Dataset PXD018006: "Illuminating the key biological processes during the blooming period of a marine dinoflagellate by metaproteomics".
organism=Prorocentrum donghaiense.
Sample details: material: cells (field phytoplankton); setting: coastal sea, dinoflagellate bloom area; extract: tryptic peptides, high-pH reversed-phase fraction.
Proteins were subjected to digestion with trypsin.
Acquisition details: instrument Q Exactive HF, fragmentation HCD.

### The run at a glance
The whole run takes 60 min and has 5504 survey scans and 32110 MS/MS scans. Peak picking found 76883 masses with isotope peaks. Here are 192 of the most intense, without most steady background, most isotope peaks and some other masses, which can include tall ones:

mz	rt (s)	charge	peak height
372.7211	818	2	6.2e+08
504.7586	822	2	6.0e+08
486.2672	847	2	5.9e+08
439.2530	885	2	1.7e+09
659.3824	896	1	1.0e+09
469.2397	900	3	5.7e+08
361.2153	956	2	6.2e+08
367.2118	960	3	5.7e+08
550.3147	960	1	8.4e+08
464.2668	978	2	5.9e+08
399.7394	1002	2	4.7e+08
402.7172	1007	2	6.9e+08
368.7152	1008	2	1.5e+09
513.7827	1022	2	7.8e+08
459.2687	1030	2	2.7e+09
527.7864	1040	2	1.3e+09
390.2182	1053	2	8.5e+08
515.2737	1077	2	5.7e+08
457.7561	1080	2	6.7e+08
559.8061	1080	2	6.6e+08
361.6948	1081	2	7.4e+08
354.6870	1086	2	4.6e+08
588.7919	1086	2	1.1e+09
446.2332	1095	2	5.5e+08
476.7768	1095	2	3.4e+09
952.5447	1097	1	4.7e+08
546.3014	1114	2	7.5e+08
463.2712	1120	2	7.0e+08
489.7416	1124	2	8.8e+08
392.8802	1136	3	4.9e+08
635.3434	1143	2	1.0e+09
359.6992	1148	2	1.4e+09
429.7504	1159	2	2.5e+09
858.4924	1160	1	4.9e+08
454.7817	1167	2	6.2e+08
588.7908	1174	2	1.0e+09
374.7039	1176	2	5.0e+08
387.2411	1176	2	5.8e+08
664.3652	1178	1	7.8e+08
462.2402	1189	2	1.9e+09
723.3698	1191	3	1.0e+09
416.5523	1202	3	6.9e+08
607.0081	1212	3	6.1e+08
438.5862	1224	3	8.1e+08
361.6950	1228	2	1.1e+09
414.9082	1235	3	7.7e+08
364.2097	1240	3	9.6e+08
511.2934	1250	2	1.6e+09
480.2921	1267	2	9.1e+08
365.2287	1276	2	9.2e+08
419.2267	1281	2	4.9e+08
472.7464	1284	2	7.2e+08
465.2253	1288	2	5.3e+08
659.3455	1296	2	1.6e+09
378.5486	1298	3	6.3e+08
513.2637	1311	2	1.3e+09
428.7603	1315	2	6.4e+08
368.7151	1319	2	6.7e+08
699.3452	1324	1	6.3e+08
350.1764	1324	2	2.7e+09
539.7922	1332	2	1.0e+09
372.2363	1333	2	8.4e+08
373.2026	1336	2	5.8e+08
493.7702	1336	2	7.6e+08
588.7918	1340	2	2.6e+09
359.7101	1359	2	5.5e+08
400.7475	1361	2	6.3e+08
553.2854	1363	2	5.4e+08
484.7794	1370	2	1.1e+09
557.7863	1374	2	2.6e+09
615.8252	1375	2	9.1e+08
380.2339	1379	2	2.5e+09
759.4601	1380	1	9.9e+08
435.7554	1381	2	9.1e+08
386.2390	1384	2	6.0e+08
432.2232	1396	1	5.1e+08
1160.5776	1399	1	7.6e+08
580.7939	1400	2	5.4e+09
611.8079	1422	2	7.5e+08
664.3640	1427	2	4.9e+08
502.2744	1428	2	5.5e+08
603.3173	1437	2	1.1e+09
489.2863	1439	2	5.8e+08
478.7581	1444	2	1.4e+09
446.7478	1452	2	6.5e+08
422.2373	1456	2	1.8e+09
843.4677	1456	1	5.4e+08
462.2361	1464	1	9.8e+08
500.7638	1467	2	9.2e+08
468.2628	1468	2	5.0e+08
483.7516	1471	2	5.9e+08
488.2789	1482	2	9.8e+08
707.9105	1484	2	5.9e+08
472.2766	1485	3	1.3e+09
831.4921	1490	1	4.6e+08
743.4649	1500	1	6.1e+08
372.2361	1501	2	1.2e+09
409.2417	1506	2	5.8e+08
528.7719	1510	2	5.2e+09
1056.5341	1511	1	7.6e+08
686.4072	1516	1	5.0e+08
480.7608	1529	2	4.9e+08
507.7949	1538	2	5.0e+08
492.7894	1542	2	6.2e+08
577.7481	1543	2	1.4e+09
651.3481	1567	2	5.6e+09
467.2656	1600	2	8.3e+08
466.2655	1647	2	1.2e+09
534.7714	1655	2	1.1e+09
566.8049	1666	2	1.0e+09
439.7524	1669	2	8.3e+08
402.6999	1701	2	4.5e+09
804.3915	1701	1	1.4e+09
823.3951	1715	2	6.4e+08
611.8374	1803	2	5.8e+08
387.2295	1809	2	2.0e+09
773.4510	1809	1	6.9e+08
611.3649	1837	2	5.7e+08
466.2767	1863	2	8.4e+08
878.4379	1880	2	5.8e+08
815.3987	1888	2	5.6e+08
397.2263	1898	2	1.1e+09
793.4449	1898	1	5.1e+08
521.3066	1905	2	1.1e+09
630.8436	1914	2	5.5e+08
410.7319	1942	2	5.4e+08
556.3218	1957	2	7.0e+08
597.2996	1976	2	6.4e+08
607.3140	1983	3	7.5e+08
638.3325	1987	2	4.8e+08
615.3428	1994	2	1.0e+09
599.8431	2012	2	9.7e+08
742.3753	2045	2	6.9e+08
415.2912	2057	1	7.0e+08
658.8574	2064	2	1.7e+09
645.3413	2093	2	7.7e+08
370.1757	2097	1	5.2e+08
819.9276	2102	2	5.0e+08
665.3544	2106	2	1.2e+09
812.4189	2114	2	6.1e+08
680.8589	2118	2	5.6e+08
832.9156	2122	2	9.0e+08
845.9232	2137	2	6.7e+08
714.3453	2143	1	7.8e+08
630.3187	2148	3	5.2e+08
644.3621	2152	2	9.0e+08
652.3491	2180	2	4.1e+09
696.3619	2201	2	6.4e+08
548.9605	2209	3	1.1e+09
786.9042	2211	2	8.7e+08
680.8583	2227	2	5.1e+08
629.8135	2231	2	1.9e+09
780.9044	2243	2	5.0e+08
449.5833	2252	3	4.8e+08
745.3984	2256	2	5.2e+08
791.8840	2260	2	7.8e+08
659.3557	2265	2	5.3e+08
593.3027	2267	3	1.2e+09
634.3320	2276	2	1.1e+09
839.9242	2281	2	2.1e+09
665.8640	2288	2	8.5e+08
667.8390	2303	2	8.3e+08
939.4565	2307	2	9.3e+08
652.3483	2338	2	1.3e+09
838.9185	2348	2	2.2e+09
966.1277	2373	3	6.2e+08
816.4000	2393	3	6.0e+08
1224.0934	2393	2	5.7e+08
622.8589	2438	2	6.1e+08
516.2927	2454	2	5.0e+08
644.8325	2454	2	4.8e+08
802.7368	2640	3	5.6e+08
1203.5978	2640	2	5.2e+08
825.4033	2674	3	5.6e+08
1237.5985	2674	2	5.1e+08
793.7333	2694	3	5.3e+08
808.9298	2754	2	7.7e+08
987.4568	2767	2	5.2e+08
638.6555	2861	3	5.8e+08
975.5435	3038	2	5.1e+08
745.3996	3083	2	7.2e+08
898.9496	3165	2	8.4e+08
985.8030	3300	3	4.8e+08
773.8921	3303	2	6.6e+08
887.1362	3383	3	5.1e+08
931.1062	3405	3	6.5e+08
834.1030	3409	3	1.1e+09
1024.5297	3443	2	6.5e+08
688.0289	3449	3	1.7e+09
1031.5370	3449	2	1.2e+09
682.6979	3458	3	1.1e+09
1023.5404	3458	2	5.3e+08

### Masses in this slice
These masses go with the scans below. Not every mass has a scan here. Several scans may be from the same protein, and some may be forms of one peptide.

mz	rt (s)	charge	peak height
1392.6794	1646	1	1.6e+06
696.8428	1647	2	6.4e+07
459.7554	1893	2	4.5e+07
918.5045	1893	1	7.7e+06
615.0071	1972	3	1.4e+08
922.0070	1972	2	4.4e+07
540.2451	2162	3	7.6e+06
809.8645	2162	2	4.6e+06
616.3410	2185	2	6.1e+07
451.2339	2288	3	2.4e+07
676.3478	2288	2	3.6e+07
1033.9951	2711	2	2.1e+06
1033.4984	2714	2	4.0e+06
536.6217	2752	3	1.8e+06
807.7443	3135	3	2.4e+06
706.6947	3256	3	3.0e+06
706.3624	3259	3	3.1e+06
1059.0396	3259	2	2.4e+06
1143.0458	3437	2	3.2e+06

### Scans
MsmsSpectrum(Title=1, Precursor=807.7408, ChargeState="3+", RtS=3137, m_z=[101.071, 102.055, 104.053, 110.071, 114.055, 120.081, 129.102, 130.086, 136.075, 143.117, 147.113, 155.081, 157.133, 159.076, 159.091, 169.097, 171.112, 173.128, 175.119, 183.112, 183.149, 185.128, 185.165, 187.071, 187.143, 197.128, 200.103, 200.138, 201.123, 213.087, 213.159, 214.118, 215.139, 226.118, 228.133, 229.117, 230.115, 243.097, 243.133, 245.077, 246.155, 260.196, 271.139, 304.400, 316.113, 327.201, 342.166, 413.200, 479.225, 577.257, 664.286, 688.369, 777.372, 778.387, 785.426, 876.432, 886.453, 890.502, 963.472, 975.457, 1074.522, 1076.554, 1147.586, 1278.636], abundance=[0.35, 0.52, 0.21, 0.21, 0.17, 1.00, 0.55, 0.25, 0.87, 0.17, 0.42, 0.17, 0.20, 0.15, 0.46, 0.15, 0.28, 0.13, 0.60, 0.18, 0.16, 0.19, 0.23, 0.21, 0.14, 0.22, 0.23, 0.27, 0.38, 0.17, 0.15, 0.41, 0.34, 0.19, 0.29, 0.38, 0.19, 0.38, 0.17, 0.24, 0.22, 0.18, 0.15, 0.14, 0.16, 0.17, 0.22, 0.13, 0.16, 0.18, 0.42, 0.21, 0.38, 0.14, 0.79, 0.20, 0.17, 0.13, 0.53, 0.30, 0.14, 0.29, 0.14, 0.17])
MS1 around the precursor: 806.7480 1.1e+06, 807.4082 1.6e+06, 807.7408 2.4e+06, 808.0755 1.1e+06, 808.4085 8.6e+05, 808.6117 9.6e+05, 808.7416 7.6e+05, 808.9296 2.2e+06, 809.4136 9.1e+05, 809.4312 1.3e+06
Assignments: y1 at 175.12, y2 at 246.16, y5 at 577.26, y6 at 664.29, y7 at 777.37, y8 at 876.43, y9 at 963.47, y10 at 1076.55, y11 at 1147.59, b8 at 975.46, b9 at 1074.52, b8-18^2+ at 479.23, internal AQA at 271.14, internal DEA at 316.11, imm Q at 101.07, imm E at 102.06, imm M at 104.05
Putative peptide: M[Oxidation]RQEELTAVAQAISVLSSDEAR isolated at M+1
How sure: very strong, 98%
Alternatives: n/a

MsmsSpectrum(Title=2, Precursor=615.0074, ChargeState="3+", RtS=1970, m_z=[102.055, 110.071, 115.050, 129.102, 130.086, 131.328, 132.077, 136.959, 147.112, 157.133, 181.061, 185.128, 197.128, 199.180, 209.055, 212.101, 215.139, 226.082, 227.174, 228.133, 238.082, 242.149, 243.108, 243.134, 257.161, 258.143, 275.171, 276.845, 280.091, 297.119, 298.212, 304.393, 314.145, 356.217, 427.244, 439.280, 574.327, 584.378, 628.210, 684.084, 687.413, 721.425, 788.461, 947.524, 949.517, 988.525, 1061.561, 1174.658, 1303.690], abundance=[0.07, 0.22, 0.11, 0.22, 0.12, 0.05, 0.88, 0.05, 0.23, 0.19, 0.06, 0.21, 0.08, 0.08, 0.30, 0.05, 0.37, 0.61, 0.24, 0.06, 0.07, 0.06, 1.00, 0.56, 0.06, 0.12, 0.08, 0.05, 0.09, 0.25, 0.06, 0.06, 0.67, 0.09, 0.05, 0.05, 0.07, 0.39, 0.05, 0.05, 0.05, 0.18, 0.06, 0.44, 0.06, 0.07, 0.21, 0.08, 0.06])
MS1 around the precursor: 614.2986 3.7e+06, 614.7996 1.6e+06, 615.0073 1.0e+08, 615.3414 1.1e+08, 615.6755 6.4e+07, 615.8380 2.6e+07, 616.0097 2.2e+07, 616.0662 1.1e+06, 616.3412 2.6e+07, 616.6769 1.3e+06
Assignments: y1 at 147.11, y2 at 275.17, y5 at 584.38, y6 at 721.43, y8 at 947.52, y9 at 1061.56, y10 at 1174.66, y11 at 1303.69, b2 at 243.11, b3 at 314.15, y1-18 at 129.10, y1-17 at 130.09, y2-18 at 257.16, y2-17 at 258.14, b2-17 at 226.08, b3-17 at 297.12, internal AI-28 at 157.13, internal AI at 185.13, internal PV at 197.13, internal IL-28 at 199.18, internal NP at 212.10, internal LE-28 at 215.14, internal IL at 227.17, internal IN at 228.13, internal IQ at 242.15, internal LE at 243.13, internal AIL at 298.21, internal ILE at 356.22, imm E at 102.06, imm H at 110.07
Putative peptide: NQAILEINPEHPVIQK
How sure: very strong, 99%
Alternatives: n/a

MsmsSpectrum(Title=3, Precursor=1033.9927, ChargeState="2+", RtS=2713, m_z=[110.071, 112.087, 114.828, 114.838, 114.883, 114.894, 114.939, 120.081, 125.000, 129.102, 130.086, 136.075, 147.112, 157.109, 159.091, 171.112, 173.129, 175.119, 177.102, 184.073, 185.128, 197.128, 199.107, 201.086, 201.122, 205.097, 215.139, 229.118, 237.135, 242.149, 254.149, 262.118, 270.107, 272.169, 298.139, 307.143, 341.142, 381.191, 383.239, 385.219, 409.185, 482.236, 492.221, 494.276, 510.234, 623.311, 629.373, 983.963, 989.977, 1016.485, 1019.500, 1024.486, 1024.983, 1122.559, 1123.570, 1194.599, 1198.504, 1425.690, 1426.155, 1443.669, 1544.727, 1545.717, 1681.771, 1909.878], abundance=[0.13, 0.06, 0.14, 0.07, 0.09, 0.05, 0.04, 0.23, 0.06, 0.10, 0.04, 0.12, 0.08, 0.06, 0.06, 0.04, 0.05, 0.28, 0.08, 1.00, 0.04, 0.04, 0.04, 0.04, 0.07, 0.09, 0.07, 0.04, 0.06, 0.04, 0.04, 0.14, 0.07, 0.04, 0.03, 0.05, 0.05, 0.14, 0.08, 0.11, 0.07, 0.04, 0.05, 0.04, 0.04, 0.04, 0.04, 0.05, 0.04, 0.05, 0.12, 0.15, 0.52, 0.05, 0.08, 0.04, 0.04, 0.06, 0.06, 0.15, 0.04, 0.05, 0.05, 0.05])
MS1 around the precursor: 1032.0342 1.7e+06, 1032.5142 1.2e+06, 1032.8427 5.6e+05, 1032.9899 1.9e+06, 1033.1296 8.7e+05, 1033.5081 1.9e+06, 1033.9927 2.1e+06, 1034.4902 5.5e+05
Assignments: y1 at 147.11, y3 at 383.24, y5 at 629.37, y13 at 1443.67, y14 at 1544.73, b2 at 205.10, b3 at 262.12, b4 at 409.19, b6 at 623.31, y1-18 at 129.10, y1-17 at 130.09, a2 at 177.10, a4 at 381.19, p-18^2+ at 1024.49, p-17^2+ at 1024.98, imm H at 110.07, imm F at 120.08, y14 isotope at 1545.72
Putative peptide: GFGFITPDDGSEDVFVHVK isolated at M+1
How sure: strong, 85%
Alternatives: something unlisted (very weak, 15%)

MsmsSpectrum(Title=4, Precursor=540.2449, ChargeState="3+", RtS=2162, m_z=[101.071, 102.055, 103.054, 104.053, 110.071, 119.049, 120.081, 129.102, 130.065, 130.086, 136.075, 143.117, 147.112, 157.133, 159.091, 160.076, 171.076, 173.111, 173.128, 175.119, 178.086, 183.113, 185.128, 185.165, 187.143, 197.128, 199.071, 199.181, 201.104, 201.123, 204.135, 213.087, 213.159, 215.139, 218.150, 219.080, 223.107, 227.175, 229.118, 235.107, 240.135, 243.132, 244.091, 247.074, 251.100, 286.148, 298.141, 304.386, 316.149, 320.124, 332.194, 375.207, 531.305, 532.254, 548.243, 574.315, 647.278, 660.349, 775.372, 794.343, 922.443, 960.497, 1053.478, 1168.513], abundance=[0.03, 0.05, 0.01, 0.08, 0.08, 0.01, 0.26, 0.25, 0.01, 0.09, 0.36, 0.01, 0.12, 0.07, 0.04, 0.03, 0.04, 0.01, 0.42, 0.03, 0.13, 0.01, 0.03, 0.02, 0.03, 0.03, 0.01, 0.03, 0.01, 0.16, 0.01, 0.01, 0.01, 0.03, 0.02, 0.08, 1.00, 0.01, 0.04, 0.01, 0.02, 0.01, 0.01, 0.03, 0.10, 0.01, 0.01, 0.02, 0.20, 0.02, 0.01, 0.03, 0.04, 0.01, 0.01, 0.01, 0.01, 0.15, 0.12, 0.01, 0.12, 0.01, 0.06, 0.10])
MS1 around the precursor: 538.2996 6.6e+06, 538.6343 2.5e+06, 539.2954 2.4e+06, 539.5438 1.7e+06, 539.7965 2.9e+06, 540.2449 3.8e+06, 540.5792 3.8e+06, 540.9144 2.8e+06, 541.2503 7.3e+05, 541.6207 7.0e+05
Assignments: y1 at 147.11, y3 at 375.21, y4 at 531.31, y5 at 660.35, y6 at 775.37, y7 at 922.44, y8 at 1053.48, y9 at 1168.51, b2 at 251.10, y1-18 at 129.10, y1-17 at 130.09, b3-18 at 320.12, b5-18 at 548.24, a2 at 223.11, internal SL-28 at 173.13, internal SL-18 at 183.11, internal SL at 201.12, internal DM-28 at 219.08, internal LD at 229.12, internal DM at 247.07, internal ER at 286.15, internal SLD-18 at 298.14, internal SLD at 316.15, imm E at 102.06, imm M at 104.05, imm F at 120.08, imm Y at 136.08
Putative peptide: SYSLDMFDERPMK
How sure: very strong, 99%
Alternatives: n/a

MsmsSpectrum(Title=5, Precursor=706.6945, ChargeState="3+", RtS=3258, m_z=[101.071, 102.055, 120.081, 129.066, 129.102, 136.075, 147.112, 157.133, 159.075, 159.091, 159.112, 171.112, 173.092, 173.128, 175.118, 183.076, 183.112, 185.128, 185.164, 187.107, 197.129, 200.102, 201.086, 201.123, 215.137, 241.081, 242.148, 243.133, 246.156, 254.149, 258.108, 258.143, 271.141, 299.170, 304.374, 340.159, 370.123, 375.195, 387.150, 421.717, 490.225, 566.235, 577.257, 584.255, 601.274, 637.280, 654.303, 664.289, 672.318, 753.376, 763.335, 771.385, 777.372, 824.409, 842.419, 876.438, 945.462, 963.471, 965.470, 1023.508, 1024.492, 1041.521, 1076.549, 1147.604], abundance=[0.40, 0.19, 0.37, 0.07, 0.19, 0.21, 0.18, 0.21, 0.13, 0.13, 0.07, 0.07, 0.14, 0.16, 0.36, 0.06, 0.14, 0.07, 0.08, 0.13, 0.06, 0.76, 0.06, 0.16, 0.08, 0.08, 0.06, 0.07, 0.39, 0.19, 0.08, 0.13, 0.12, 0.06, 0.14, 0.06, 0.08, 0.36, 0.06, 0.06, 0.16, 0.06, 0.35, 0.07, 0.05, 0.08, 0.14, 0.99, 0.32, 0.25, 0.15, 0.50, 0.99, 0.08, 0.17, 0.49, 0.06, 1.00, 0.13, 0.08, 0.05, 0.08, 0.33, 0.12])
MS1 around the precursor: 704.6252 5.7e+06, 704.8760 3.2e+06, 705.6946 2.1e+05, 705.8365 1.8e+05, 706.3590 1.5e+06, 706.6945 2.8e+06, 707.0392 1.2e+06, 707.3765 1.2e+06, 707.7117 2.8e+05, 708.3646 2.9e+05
Assignments: y1 at 175.12, y2 at 246.16, y3 at 375.20, y4 at 490.23, y5 at 577.26, y6 at 664.29, y7 at 777.37, y8 at 876.44, y9 at 963.47, y10 at 1076.55, y11 at 1147.60, b2 at 258.11, b3 at 387.15, b5 at 601.27, b6 at 672.32, b7 at 771.39, b8 at 842.42, b10 at 1041.52, y9-18 at 945.46, b2-17 at 241.08, b3-17 at 370.12, b5-17 at 584.26, b6-18 at 654.30, b7-18 at 753.38, b8-18 at 824.41, b10-18 at 1023.51, b10-17 at 1024.49, a1 at 101.07, internal AI-28 at 157.13, internal SV-28 at 159.11, internal AV at 171.11, internal TA at 173.09, internal IS-28 at 173.13, internal EA-18 at 183.08, internal IS-18 at 183.11, internal AI at 185.13, internal SV at 187.11, internal LT-18 at 197.13, internal AQ at 200.10, internal EA at 201.09, internal IS at 201.12, internal LT at 215.14, internal AVA at 242.15, internal EL at 243.13, internal AQA at 271.14, internal VAQ at 299.17, imm E at 102.06
Putative peptide: QEELTAVAQAISVLSSDEAR isolated at M+1
How sure: very strong, 99%
Alternatives: n/a

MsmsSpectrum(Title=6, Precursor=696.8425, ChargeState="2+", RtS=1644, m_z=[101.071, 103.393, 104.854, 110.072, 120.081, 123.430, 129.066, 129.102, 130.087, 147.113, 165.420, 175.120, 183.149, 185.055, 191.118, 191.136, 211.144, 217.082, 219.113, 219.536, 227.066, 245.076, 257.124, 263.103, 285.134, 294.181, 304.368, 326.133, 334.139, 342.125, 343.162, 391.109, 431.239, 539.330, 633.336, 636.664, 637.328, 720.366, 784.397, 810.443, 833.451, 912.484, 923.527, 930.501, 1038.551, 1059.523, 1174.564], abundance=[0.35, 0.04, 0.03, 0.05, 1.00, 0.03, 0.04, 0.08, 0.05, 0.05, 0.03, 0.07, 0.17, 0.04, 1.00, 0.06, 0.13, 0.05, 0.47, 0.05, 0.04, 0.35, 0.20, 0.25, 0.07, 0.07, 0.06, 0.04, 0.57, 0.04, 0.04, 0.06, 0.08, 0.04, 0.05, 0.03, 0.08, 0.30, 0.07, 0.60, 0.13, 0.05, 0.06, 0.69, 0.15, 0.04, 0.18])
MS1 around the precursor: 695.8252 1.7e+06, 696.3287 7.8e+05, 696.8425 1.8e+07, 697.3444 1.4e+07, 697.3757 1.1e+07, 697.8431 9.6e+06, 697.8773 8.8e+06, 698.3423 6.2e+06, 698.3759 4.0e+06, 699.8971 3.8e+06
Assignments: y1 at 147.11, y2 at 294.18, y3 at 431.24, y5 at 633.34, y6 at 720.37, y7 at 833.45, y8 at 930.50, y10 at 1174.56, b2 at 219.11, b3 at 334.14, y1-18 at 129.10, y1-17 at 130.09, y8-18 at 912.48, a2 at 191.12, internal PL-28 at 183.15, internal PL at 211.14, internal DE-28 at 217.08, internal DE-18 at 227.07, internal DE at 245.08, internal FD at 263.10, internal HF at 285.13, internal PLSTTH at 637.33, imm H at 110.07, imm F at 120.08
Putative peptide: AFDEPLSTTHFK
How sure: very strong, 99%
Alternatives: n/a

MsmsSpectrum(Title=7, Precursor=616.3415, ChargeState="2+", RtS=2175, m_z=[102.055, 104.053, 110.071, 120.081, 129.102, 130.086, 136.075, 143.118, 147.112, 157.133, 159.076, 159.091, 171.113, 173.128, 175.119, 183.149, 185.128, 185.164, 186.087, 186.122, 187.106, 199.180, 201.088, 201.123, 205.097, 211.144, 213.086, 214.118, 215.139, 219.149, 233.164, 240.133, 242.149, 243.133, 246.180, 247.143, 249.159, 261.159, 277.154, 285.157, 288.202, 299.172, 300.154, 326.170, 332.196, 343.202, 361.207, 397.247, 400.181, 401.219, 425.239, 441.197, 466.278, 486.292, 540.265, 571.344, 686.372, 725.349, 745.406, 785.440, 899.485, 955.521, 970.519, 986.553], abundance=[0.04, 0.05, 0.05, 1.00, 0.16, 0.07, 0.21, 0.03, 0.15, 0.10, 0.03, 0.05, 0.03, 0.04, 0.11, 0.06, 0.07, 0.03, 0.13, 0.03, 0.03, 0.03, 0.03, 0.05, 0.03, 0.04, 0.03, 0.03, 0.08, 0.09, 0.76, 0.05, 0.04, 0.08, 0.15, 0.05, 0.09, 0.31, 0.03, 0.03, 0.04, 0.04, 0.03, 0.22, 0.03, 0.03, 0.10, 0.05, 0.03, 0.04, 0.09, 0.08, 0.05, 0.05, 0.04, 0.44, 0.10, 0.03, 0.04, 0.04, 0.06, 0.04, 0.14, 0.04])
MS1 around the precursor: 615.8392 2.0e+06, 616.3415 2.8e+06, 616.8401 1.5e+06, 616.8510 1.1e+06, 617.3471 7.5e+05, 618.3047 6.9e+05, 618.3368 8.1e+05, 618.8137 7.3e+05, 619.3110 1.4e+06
Assignments: y1 at 147.11, y2 at 246.18, y3 at 361.21, y5 at 571.34, y6 at 686.37, y7 at 785.44, y8 at 899.49, y9 at 970.52, b2 at 261.16, b3 at 332.20, y1-18 at 129.10, y1-17 at 130.09, a2 at 233.16, internal LA-28 at 157.13, internal PI-28 at 183.15, internal LA at 185.13, internal AN at 186.09, internal NV-28 at 186.12, internal PI at 211.14, internal DP at 213.09, internal NV at 214.12, internal ANV at 285.16, internal LAN at 299.17, internal DPI at 326.17, internal ANVD at 400.18, internal VDPI at 425.24, internal DPID at 441.20, imm F at 120.08
Putative peptide: FLANVDPIDVK isolated at M+1
How sure: very strong, 99%
Alternatives: n/a

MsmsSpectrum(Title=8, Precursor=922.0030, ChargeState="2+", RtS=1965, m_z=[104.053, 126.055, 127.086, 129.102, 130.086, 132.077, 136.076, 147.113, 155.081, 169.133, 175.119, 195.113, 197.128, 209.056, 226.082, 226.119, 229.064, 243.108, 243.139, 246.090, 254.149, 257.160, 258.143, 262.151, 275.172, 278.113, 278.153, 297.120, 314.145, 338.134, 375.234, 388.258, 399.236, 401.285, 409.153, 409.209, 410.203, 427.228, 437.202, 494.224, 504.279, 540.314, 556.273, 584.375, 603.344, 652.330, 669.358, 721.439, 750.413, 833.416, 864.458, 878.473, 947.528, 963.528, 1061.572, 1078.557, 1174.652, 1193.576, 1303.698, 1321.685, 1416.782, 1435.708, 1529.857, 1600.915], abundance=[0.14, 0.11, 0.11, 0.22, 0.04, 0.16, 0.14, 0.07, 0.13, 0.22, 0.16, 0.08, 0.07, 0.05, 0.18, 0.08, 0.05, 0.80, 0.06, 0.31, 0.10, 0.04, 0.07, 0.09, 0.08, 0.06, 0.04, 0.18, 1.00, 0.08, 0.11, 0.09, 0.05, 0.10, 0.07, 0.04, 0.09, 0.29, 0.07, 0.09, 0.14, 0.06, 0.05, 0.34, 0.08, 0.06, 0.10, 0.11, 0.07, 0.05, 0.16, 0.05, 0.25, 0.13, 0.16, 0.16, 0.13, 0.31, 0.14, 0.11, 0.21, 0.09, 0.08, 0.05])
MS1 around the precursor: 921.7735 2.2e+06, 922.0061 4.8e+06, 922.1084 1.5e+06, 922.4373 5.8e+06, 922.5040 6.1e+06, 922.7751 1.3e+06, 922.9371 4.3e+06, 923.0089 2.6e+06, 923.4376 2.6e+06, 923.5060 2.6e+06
The same neutral mass as scan 2, in a different charge state and at about the same time. Shared peaks include scan 2's y1, y2, y5, y6, y8, y9, y10 and y11.
Assignments: y1 at 147.11, y2 at 275.17, y3 at 388.26, y5 at 584.38, y6 at 721.44, y8 at 947.53, y9 at 1061.57, y10 at 1174.65, y11 at 1303.70, y12 at 1416.78, y13 at 1529.86, y14 at 1600.92, b2 at 243.11, b3 at 314.15, b4 at 427.23, b5 at 540.31, b6 at 669.36, y1-18 at 129.10, y1-17 at 130.09, y2-18 at 257.16, y2-17 at 258.14, b2-17 at 226.08, b3-17 at 297.12, b4-17 at 410.20, b6-17 at 652.33, b8-18 at 878.47, a4 at 399.24, internal PV-28 at 169.13, internal PV at 197.13
Putative peptide: NQAILEINPEHPVIQK
How sure: very strong, 99%
Alternatives: n/a

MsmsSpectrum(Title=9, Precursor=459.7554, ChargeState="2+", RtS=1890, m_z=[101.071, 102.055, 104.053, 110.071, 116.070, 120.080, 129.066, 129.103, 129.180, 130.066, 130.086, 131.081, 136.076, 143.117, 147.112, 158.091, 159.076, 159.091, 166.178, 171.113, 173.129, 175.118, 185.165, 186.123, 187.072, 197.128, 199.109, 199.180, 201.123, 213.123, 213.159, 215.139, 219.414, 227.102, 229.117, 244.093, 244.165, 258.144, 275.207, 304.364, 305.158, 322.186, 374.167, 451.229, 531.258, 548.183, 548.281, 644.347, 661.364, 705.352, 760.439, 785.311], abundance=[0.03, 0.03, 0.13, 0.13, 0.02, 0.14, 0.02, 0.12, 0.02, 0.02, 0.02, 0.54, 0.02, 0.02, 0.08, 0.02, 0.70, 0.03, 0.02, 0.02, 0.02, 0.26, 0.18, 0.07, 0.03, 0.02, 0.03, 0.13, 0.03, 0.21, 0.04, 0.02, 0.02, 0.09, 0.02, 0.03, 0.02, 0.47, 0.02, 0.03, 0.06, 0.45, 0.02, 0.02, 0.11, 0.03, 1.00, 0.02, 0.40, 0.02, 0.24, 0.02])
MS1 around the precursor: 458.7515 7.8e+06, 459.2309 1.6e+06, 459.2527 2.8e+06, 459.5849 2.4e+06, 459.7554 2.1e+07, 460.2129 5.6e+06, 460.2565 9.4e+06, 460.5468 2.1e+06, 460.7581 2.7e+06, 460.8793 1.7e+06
Assignments: y1 at 175.12, y2 at 322.19, y3 at 451.23, y4 at 548.28, y5 at 661.36, y6 at 760.44, b2 at 159.08, b3 at 258.14, y1-17 at 158.09, y2-17 at 305.16, y4-17 at 531.26, a2 at 131.08, internal AV-28 at 143.12, internal AV at 171.11, internal VL-28 at 185.17, internal PE-28 at 199.11, internal VL at 213.16, internal PE at 227.10, internal PEF at 374.17, imm E at 102.06, imm F at 120.08
Putative peptide: SAVLPEFR
How sure: strong, 90%
Alternatives: n/a

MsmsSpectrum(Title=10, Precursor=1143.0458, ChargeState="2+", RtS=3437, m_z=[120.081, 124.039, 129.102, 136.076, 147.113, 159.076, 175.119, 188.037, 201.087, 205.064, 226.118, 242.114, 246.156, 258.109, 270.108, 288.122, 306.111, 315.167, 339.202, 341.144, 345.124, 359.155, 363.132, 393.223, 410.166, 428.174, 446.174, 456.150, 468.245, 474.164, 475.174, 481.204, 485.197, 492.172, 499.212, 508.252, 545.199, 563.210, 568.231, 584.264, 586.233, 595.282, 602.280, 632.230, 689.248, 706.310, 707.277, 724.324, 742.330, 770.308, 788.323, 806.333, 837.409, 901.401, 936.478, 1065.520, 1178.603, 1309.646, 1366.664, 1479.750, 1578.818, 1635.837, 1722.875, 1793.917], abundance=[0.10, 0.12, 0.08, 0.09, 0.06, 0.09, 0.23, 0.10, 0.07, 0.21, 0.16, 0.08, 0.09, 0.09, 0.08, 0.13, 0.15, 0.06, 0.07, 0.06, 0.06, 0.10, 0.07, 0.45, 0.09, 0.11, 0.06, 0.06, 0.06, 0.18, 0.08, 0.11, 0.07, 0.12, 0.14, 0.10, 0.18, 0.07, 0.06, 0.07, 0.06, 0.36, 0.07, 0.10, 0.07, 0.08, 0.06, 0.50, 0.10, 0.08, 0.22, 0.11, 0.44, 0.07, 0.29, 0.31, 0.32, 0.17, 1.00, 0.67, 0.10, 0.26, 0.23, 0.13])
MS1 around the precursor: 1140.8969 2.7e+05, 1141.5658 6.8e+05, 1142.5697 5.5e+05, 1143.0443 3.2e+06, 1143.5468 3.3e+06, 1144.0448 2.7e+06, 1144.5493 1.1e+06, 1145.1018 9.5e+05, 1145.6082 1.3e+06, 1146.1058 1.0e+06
Assignments: y1 at 175.12, y2 at 246.16, y3 at 393.22, y4 at 508.25, y5 at 595.28, y6 at 724.32, y7 at 837.41, y8 at 936.48, y9 at 1065.52, y10 at 1178.60, y11 at 1309.65, y12 at 1366.66, y13 at 1479.75, y14 at 1578.82, y15 at 1635.84, y16 at 1722.88, y17 at 1793.92, b2 at 205.06, b3 at 306.11, b4 at 363.13, b5 at 492.17, b6 at 563.21, b9 at 806.33, y6-18 at 706.31, b3-64 at 242.11, b4-18 at 345.12, b5-64 at 428.17, b5-18 at 474.16, b6-64 at 499.21, b6-18 at 545.20, b7-18 at 632.23, b8-18 at 689.25, b9-64 at 742.33, b9-18 at 788.32, b10-18 at 901.40, internal TG at 159.08, internal EA at 201.09, internal GEA at 258.11, internal ASGV at 315.17, internal TGEA at 359.16, imm F at 120.08
Putative peptide: GM[Oxidation]TGEASGVIGMLEVIESDFAR
How sure: very strong, 99%
Alternatives: n/a

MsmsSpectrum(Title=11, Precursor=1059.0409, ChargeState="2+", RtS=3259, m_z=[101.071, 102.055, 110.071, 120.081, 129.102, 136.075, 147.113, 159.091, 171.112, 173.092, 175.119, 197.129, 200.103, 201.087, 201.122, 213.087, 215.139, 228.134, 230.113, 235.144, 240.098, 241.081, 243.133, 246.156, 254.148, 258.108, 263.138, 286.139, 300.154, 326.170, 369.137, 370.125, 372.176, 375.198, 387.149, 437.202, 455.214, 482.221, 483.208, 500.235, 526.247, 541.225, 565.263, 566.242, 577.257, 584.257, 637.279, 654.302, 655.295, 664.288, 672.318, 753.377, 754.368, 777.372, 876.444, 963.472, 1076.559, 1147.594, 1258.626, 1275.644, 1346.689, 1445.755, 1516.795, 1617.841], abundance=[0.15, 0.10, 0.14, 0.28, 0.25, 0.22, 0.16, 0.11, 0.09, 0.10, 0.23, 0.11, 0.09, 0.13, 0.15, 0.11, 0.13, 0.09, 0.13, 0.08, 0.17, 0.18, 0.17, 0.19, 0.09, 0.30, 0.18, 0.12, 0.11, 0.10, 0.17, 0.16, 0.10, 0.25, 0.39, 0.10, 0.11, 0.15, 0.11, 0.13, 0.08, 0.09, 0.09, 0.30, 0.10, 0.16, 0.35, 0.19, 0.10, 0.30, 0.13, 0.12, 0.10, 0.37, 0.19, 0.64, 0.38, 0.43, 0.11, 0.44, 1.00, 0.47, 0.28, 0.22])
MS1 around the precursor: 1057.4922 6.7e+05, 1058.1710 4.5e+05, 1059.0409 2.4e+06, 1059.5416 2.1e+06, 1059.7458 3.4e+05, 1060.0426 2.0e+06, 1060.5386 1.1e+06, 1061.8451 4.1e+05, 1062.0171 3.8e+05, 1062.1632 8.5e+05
Assignments: y1 at 175.12, y2 at 246.16, y3 at 375.20, y5 at 577.26, y6 at 664.29, y7 at 777.37, y8 at 876.44, y9 at 963.47, y10 at 1076.56, y11 at 1147.59, y12 at 1275.64, y13 at 1346.69, y14 at 1445.76, y15 at 1516.80, y16 at 1617.84, b2 at 258.11, b3 at 387.15, b4 at 500.24, b6 at 672.32, y12-17 at 1258.63, b2-18 at 240.10, b2-17 at 241.08, b3-18 at 369.14, b3-17 at 370.13, b4-18 at 482.22, b4-17 at 483.21, b5-17 at 584.26, b6-18 at 654.30, b6-17 at 655.30, b7-18 at 753.38, b7-17 at 754.37, a1 at 101.07, a2 at 230.11, internal AV at 171.11, internal TA at 173.09, internal LT-18 at 197.13, internal AQ at 200.10, internal EA at 201.09, internal IS at 201.12, internal LT at 215.14, internal EL at 243.13, internal EEL at 372.18, imm E at 102.06
Putative peptide: QEELTAVAQAISVLSSDEAR
How sure: very strong, 99%
Alternatives: n/a

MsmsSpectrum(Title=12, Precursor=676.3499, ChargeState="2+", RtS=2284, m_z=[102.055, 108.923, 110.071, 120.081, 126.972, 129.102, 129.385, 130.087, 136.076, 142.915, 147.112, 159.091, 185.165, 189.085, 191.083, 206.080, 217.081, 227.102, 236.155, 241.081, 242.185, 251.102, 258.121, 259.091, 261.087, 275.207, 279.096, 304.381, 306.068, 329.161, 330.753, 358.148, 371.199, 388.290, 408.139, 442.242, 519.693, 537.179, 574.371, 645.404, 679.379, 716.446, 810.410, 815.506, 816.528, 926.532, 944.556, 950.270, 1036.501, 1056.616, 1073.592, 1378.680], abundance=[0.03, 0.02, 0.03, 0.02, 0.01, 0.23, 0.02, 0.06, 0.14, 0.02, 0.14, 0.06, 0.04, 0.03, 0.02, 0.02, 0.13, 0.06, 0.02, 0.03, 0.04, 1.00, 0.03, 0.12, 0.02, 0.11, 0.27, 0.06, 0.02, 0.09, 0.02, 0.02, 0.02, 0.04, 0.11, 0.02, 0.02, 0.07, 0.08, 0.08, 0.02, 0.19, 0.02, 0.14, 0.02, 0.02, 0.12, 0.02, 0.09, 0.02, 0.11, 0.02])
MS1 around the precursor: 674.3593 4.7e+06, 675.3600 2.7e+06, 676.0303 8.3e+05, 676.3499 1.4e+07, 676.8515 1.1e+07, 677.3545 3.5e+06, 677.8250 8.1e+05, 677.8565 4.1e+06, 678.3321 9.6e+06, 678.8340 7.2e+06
Assignments: y1 at 147.11, y2 at 275.21, y3 at 388.29, y4 at 574.37, y5 at 645.40, y6 at 716.45, y7 at 815.51, y8 at 944.56, y9 at 1073.59, b2 at 279.10, b3 at 408.14, b4 at 537.18, y1-18 at 129.10, y1-17 at 130.09, y8-18 at 926.53, b2-18 at 261.09, a2 at 251.10, internal EE-18 at 241.08, internal LK at 242.19, internal AW at 258.12, internal EE at 259.09, internal AAW at 329.16, internal AAWL at 442.24, imm E at 102.06, imm Y at 136.08, imm W at 159.09
Putative peptide: DYEEVAAWLKK
How sure: very strong, 99%
Alternatives: n/a

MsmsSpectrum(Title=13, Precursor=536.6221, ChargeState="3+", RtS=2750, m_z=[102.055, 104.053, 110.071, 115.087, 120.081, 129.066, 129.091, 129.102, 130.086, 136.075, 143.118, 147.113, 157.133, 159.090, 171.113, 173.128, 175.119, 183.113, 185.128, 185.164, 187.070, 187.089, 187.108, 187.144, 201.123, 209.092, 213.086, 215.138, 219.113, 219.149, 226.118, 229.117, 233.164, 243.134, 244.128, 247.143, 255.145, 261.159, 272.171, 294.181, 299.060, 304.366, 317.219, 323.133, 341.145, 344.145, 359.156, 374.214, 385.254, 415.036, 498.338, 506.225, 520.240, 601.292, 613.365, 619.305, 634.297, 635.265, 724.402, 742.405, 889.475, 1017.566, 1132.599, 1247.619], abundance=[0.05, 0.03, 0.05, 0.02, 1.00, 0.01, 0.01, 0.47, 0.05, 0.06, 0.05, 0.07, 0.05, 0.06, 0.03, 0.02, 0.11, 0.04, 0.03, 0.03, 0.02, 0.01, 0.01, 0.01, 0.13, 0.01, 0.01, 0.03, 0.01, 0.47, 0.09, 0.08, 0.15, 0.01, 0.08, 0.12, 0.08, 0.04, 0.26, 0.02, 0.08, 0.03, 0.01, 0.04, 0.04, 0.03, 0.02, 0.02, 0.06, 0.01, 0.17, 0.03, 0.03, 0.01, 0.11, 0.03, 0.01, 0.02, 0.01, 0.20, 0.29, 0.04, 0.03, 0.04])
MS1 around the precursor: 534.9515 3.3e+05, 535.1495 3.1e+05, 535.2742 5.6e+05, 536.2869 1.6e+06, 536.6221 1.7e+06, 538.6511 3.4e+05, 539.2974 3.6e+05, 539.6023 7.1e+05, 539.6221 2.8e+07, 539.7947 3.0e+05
Assignments: y1 at 175.12, y2 at 272.17, y3 at 385.25, y4 at 498.34, y5 at 613.37, y6 at 742.41, y7 at 889.48, y8 at 1017.57, y9 at 1132.60, y10 at 1247.62, b2 at 247.14, y2-17 at 255.15, y6-18 at 724.40, a2 at 219.15, internal IN[Deamidated]-28 at 201.12, internal IN[Deamidated] at 229.12, internal FI-28 at 233.16, internal DK at 244.13, internal FI at 261.16, internal IN[Deamidated]D at 344.15, internal N[Deamidated]DK at 359.16, internal N[Deamidated]DKF at 506.23, internal DKFE at 520.24, imm E at 102.06, imm F at 120.08
Putative peptide: VFIN[Deamidated]DKFEDLIPR isolated at M+1
How sure: strong, 90%
Alternatives: n/a

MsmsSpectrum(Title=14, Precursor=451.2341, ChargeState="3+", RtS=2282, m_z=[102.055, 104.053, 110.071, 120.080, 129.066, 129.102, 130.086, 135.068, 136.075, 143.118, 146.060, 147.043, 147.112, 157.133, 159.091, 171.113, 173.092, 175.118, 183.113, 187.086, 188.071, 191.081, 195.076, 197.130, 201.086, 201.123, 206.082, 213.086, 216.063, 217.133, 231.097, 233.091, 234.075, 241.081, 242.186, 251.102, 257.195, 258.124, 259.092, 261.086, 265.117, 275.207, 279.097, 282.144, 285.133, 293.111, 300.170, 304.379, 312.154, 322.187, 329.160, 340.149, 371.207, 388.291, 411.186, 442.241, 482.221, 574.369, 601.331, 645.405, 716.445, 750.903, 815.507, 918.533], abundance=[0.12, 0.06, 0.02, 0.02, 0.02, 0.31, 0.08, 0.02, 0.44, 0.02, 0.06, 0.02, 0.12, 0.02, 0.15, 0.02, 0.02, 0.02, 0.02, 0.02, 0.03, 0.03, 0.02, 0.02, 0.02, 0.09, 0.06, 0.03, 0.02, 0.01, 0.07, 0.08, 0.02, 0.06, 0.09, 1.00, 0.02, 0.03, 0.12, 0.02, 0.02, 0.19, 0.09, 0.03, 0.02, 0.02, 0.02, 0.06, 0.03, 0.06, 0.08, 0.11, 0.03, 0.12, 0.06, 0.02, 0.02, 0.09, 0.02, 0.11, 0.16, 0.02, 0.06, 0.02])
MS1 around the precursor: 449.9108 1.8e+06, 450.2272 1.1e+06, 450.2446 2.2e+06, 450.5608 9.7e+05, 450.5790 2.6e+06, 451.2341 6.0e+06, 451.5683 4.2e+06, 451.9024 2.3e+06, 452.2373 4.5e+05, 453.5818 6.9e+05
Same neutral mass as scan 12, in a different charge state and at about the same time. Recurring here: that scan's b2, y1, y2, y3, y4, y5, y6 and y7.
Assignments: y1 at 147.11, y2 at 275.21, y3 at 388.29, y4 at 574.37, y5 at 645.41, y6 at 716.45, y7 at 815.51, b2 at 279.10, y1-18 at 129.10, y1-17 at 130.09, y2-18 at 257.20, b2-18 at 261.09, a2 at 251.10, internal VA-28 at 143.12, internal VA at 171.11, internal EE-28 at 231.10, internal EE-18 at 241.08, internal LK at 242.19, internal AW at 258.12, internal EE at 259.09, internal YE-28 at 265.12, internal YE at 293.11, internal WL at 300.17, internal AAW at 329.16, internal AWL at 371.21, internal AAWL at 442.24, imm E at 102.06, imm Y at 136.08, imm W at 159.09
Putative peptide: DYEEVAAWLKK
How sure: very strong, 99%
Alternatives: n/a

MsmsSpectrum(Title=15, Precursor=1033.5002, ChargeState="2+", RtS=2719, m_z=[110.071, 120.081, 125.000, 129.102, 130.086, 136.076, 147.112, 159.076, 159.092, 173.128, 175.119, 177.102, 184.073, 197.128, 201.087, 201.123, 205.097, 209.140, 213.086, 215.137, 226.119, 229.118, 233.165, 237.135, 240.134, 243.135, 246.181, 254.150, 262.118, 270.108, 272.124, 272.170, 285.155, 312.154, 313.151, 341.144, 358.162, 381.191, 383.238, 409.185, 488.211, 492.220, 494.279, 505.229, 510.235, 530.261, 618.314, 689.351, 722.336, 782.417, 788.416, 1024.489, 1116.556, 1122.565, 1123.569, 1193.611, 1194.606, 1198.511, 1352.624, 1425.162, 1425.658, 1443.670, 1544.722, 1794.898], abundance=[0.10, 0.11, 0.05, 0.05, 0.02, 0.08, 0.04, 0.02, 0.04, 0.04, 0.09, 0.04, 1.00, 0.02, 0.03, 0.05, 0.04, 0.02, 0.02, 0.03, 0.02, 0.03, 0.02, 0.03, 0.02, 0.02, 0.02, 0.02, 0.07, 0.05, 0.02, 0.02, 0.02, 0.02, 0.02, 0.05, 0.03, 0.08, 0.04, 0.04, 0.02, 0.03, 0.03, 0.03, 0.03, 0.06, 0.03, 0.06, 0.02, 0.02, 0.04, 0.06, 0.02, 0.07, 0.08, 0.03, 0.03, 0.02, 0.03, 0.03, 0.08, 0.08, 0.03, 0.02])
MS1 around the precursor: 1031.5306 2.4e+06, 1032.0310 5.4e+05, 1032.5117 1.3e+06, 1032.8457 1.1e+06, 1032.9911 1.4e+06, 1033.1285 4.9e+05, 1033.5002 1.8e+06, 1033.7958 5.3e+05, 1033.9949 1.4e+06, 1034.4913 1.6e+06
Assignments: y1 at 147.11, y2 at 246.18, y3 at 383.24, y10 at 1116.56, y13 at 1443.67, y13^2+ at 722.34, y14 at 1544.72, b2 at 205.10, b3 at 262.12, b4 at 409.19, y1-18 at 129.10, y1-17 at 130.09, y13-18 at 1425.66, a2 at 177.10, a4 at 381.19, p-18^2+ at 1024.49, imm H at 110.07, imm F at 120.08
Putative peptide: GFGFITPDDGSEDVFVHVK
How sure: strong, 90%
Alternatives: n/a

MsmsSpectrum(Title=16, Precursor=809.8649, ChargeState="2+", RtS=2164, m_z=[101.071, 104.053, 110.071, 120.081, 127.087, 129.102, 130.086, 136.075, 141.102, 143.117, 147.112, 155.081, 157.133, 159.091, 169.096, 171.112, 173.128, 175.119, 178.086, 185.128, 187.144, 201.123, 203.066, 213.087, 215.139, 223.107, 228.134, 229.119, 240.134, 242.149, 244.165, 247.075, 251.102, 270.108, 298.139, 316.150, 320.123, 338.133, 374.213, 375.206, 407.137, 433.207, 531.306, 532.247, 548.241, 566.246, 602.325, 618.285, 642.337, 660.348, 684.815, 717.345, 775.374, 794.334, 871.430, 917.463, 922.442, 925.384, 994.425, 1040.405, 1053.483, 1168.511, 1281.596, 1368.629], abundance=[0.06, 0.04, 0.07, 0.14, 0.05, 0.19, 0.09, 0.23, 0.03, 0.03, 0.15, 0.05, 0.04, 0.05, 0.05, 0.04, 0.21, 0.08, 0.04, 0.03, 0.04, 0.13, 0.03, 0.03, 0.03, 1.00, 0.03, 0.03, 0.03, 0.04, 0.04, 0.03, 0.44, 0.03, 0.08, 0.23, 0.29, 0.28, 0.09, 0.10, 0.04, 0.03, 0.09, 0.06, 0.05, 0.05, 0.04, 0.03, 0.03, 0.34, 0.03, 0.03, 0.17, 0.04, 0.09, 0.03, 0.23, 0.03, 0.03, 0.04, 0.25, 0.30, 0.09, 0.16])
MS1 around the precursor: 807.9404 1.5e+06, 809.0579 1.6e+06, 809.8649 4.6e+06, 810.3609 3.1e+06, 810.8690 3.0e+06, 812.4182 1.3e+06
Same neutral mass as scan 4, at another charge and at about the same time. Shared peaks include scan 4's y1, y3, y4, y5, y6, y7, y8 and y9.
Assignments: y1 at 147.11, y3 at 375.21, y4 at 531.31, y5 at 660.35, y6 at 775.37, y7 at 922.44, y8 at 1053.48, y9 at 1168.51, y10 at 1281.60, y11 at 1368.63, y11^2+ at 684.82, b2 at 251.10, b3 at 338.13, b5 at 566.25, y1-18 at 129.10, y1-17 at 130.09, y5-18 at 642.34, b3-18 at 320.12, b4-18 at 433.21, a2 at 223.11, internal SL-28 at 173.13, internal SL at 201.12, internal LD at 229.12, internal DM at 247.08, internal SLD-18 at 298.14, internal SLD at 316.15, imm M at 104.05, imm F at 120.08, imm Y at 136.08
Putative peptide: SYSLDMFDERPMK
How sure: very strong, 99%
Alternatives: n/a

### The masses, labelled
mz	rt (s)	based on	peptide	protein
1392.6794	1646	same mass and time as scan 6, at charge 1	AFDEPLSTTHFK	Histidine kinase/HSP90-like ATPase domain-containing protein (A0ABN9X1L7)
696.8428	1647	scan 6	AFDEPLSTTHFK	Histidine kinase/HSP90-like ATPase domain-containing protein (A0ABN9X1L7)
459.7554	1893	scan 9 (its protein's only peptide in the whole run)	SAVLPEFR	Glutaredoxin 2 C-terminal domain-containing protein (A0ABN9VHM4) (rests on one peptide)
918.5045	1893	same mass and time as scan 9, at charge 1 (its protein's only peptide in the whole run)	SAVLPEFR	Glutaredoxin 2 C-terminal domain-containing protein (A0ABN9VHM4) (rests on one peptide)
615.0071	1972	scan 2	NQAILEINPEHPVIQK	Histidine kinase/HSP90-like ATPase domain-containing protein (A0ABN9X1L7)
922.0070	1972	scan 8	NQAILEINPEHPVIQK	Histidine kinase/HSP90-like ATPase domain-containing protein (A0ABN9X1L7)
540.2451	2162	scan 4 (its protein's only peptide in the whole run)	SYSLDMFDERPMK	Isochorismatase-like domain-containing protein (A0ABN9TXG5) (rests on one peptide)
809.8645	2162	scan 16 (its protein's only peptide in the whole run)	SYSLDMFDERPMK	Isochorismatase-like domain-containing protein (A0ABN9TXG5) (rests on one peptide)
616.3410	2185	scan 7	FLANVDPIDVK isolated at M+1	Glucose-6-phosphate isomerase (A0ABN9QAP9)
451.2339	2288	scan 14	DYEEVAAWLKK	Histidine kinase/HSP90-like ATPase domain-containing protein (A0ABN9X1L7)
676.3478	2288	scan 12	DYEEVAAWLKK	Histidine kinase/HSP90-like ATPase domain-containing protein (A0ABN9X1L7)
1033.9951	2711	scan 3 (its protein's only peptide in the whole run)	GFGFITPDDGSEDVFVHVK isolated at M+1	CSD domain-containing protein (A0ABN9VNU1) (rests on one peptide)
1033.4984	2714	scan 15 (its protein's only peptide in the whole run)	GFGFITPDDGSEDVFVHVK	CSD domain-containing protein (A0ABN9VNU1) (rests on one peptide)
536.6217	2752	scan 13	VFIN[Deamidated]DKFEDLIPR isolated at M+1	Histidine kinase/HSP90-like ATPase domain-containing protein (A0ABN9X1L7)
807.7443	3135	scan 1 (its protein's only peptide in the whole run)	M[Oxidation]RQEELTAVAQAISVLSSDEAR isolated at M+1	Uncharacterized protein (A0ABN9RIZ0) (rests on one peptide)
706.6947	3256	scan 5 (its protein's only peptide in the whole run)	QEELTAVAQAISVLSSDEAR isolated at M+1	Uncharacterized protein (A0ABN9RIZ0) (rests on one peptide)
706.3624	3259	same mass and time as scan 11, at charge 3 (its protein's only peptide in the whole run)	QEELTAVAQAISVLSSDEAR	Uncharacterized protein (A0ABN9RIZ0) (rests on one peptide)
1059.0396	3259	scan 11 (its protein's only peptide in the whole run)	QEELTAVAQAISVLSSDEAR	Uncharacterized protein (A0ABN9RIZ0) (rests on one peptide)
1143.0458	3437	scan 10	GM[Oxidation]TGEASGVIGMLEVIESDFAR	Uncharacterized protein (A0ABN9RBY0)

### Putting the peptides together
- Scans 1, 5 and 11: 2 peptides of Uncharacterized protein (PCOR1329_LOCUS20420, A0ABN9RIZ0, Prorocentrum cordatum). These scans cover residues 8-29 of its 90 residues.
- Scans 2, 6, 8, 12, 13 and 14: 4 peptides of Histidine kinase/HSP90-like ATPase domain-containing protein (PCOR1329_LOCUS72176, A0ABN9X1L7, Prorocentrum cordatum). These scans cover residues 829-840, 880-892, 1080-1090 and 1146-1161 of its 1226 residues.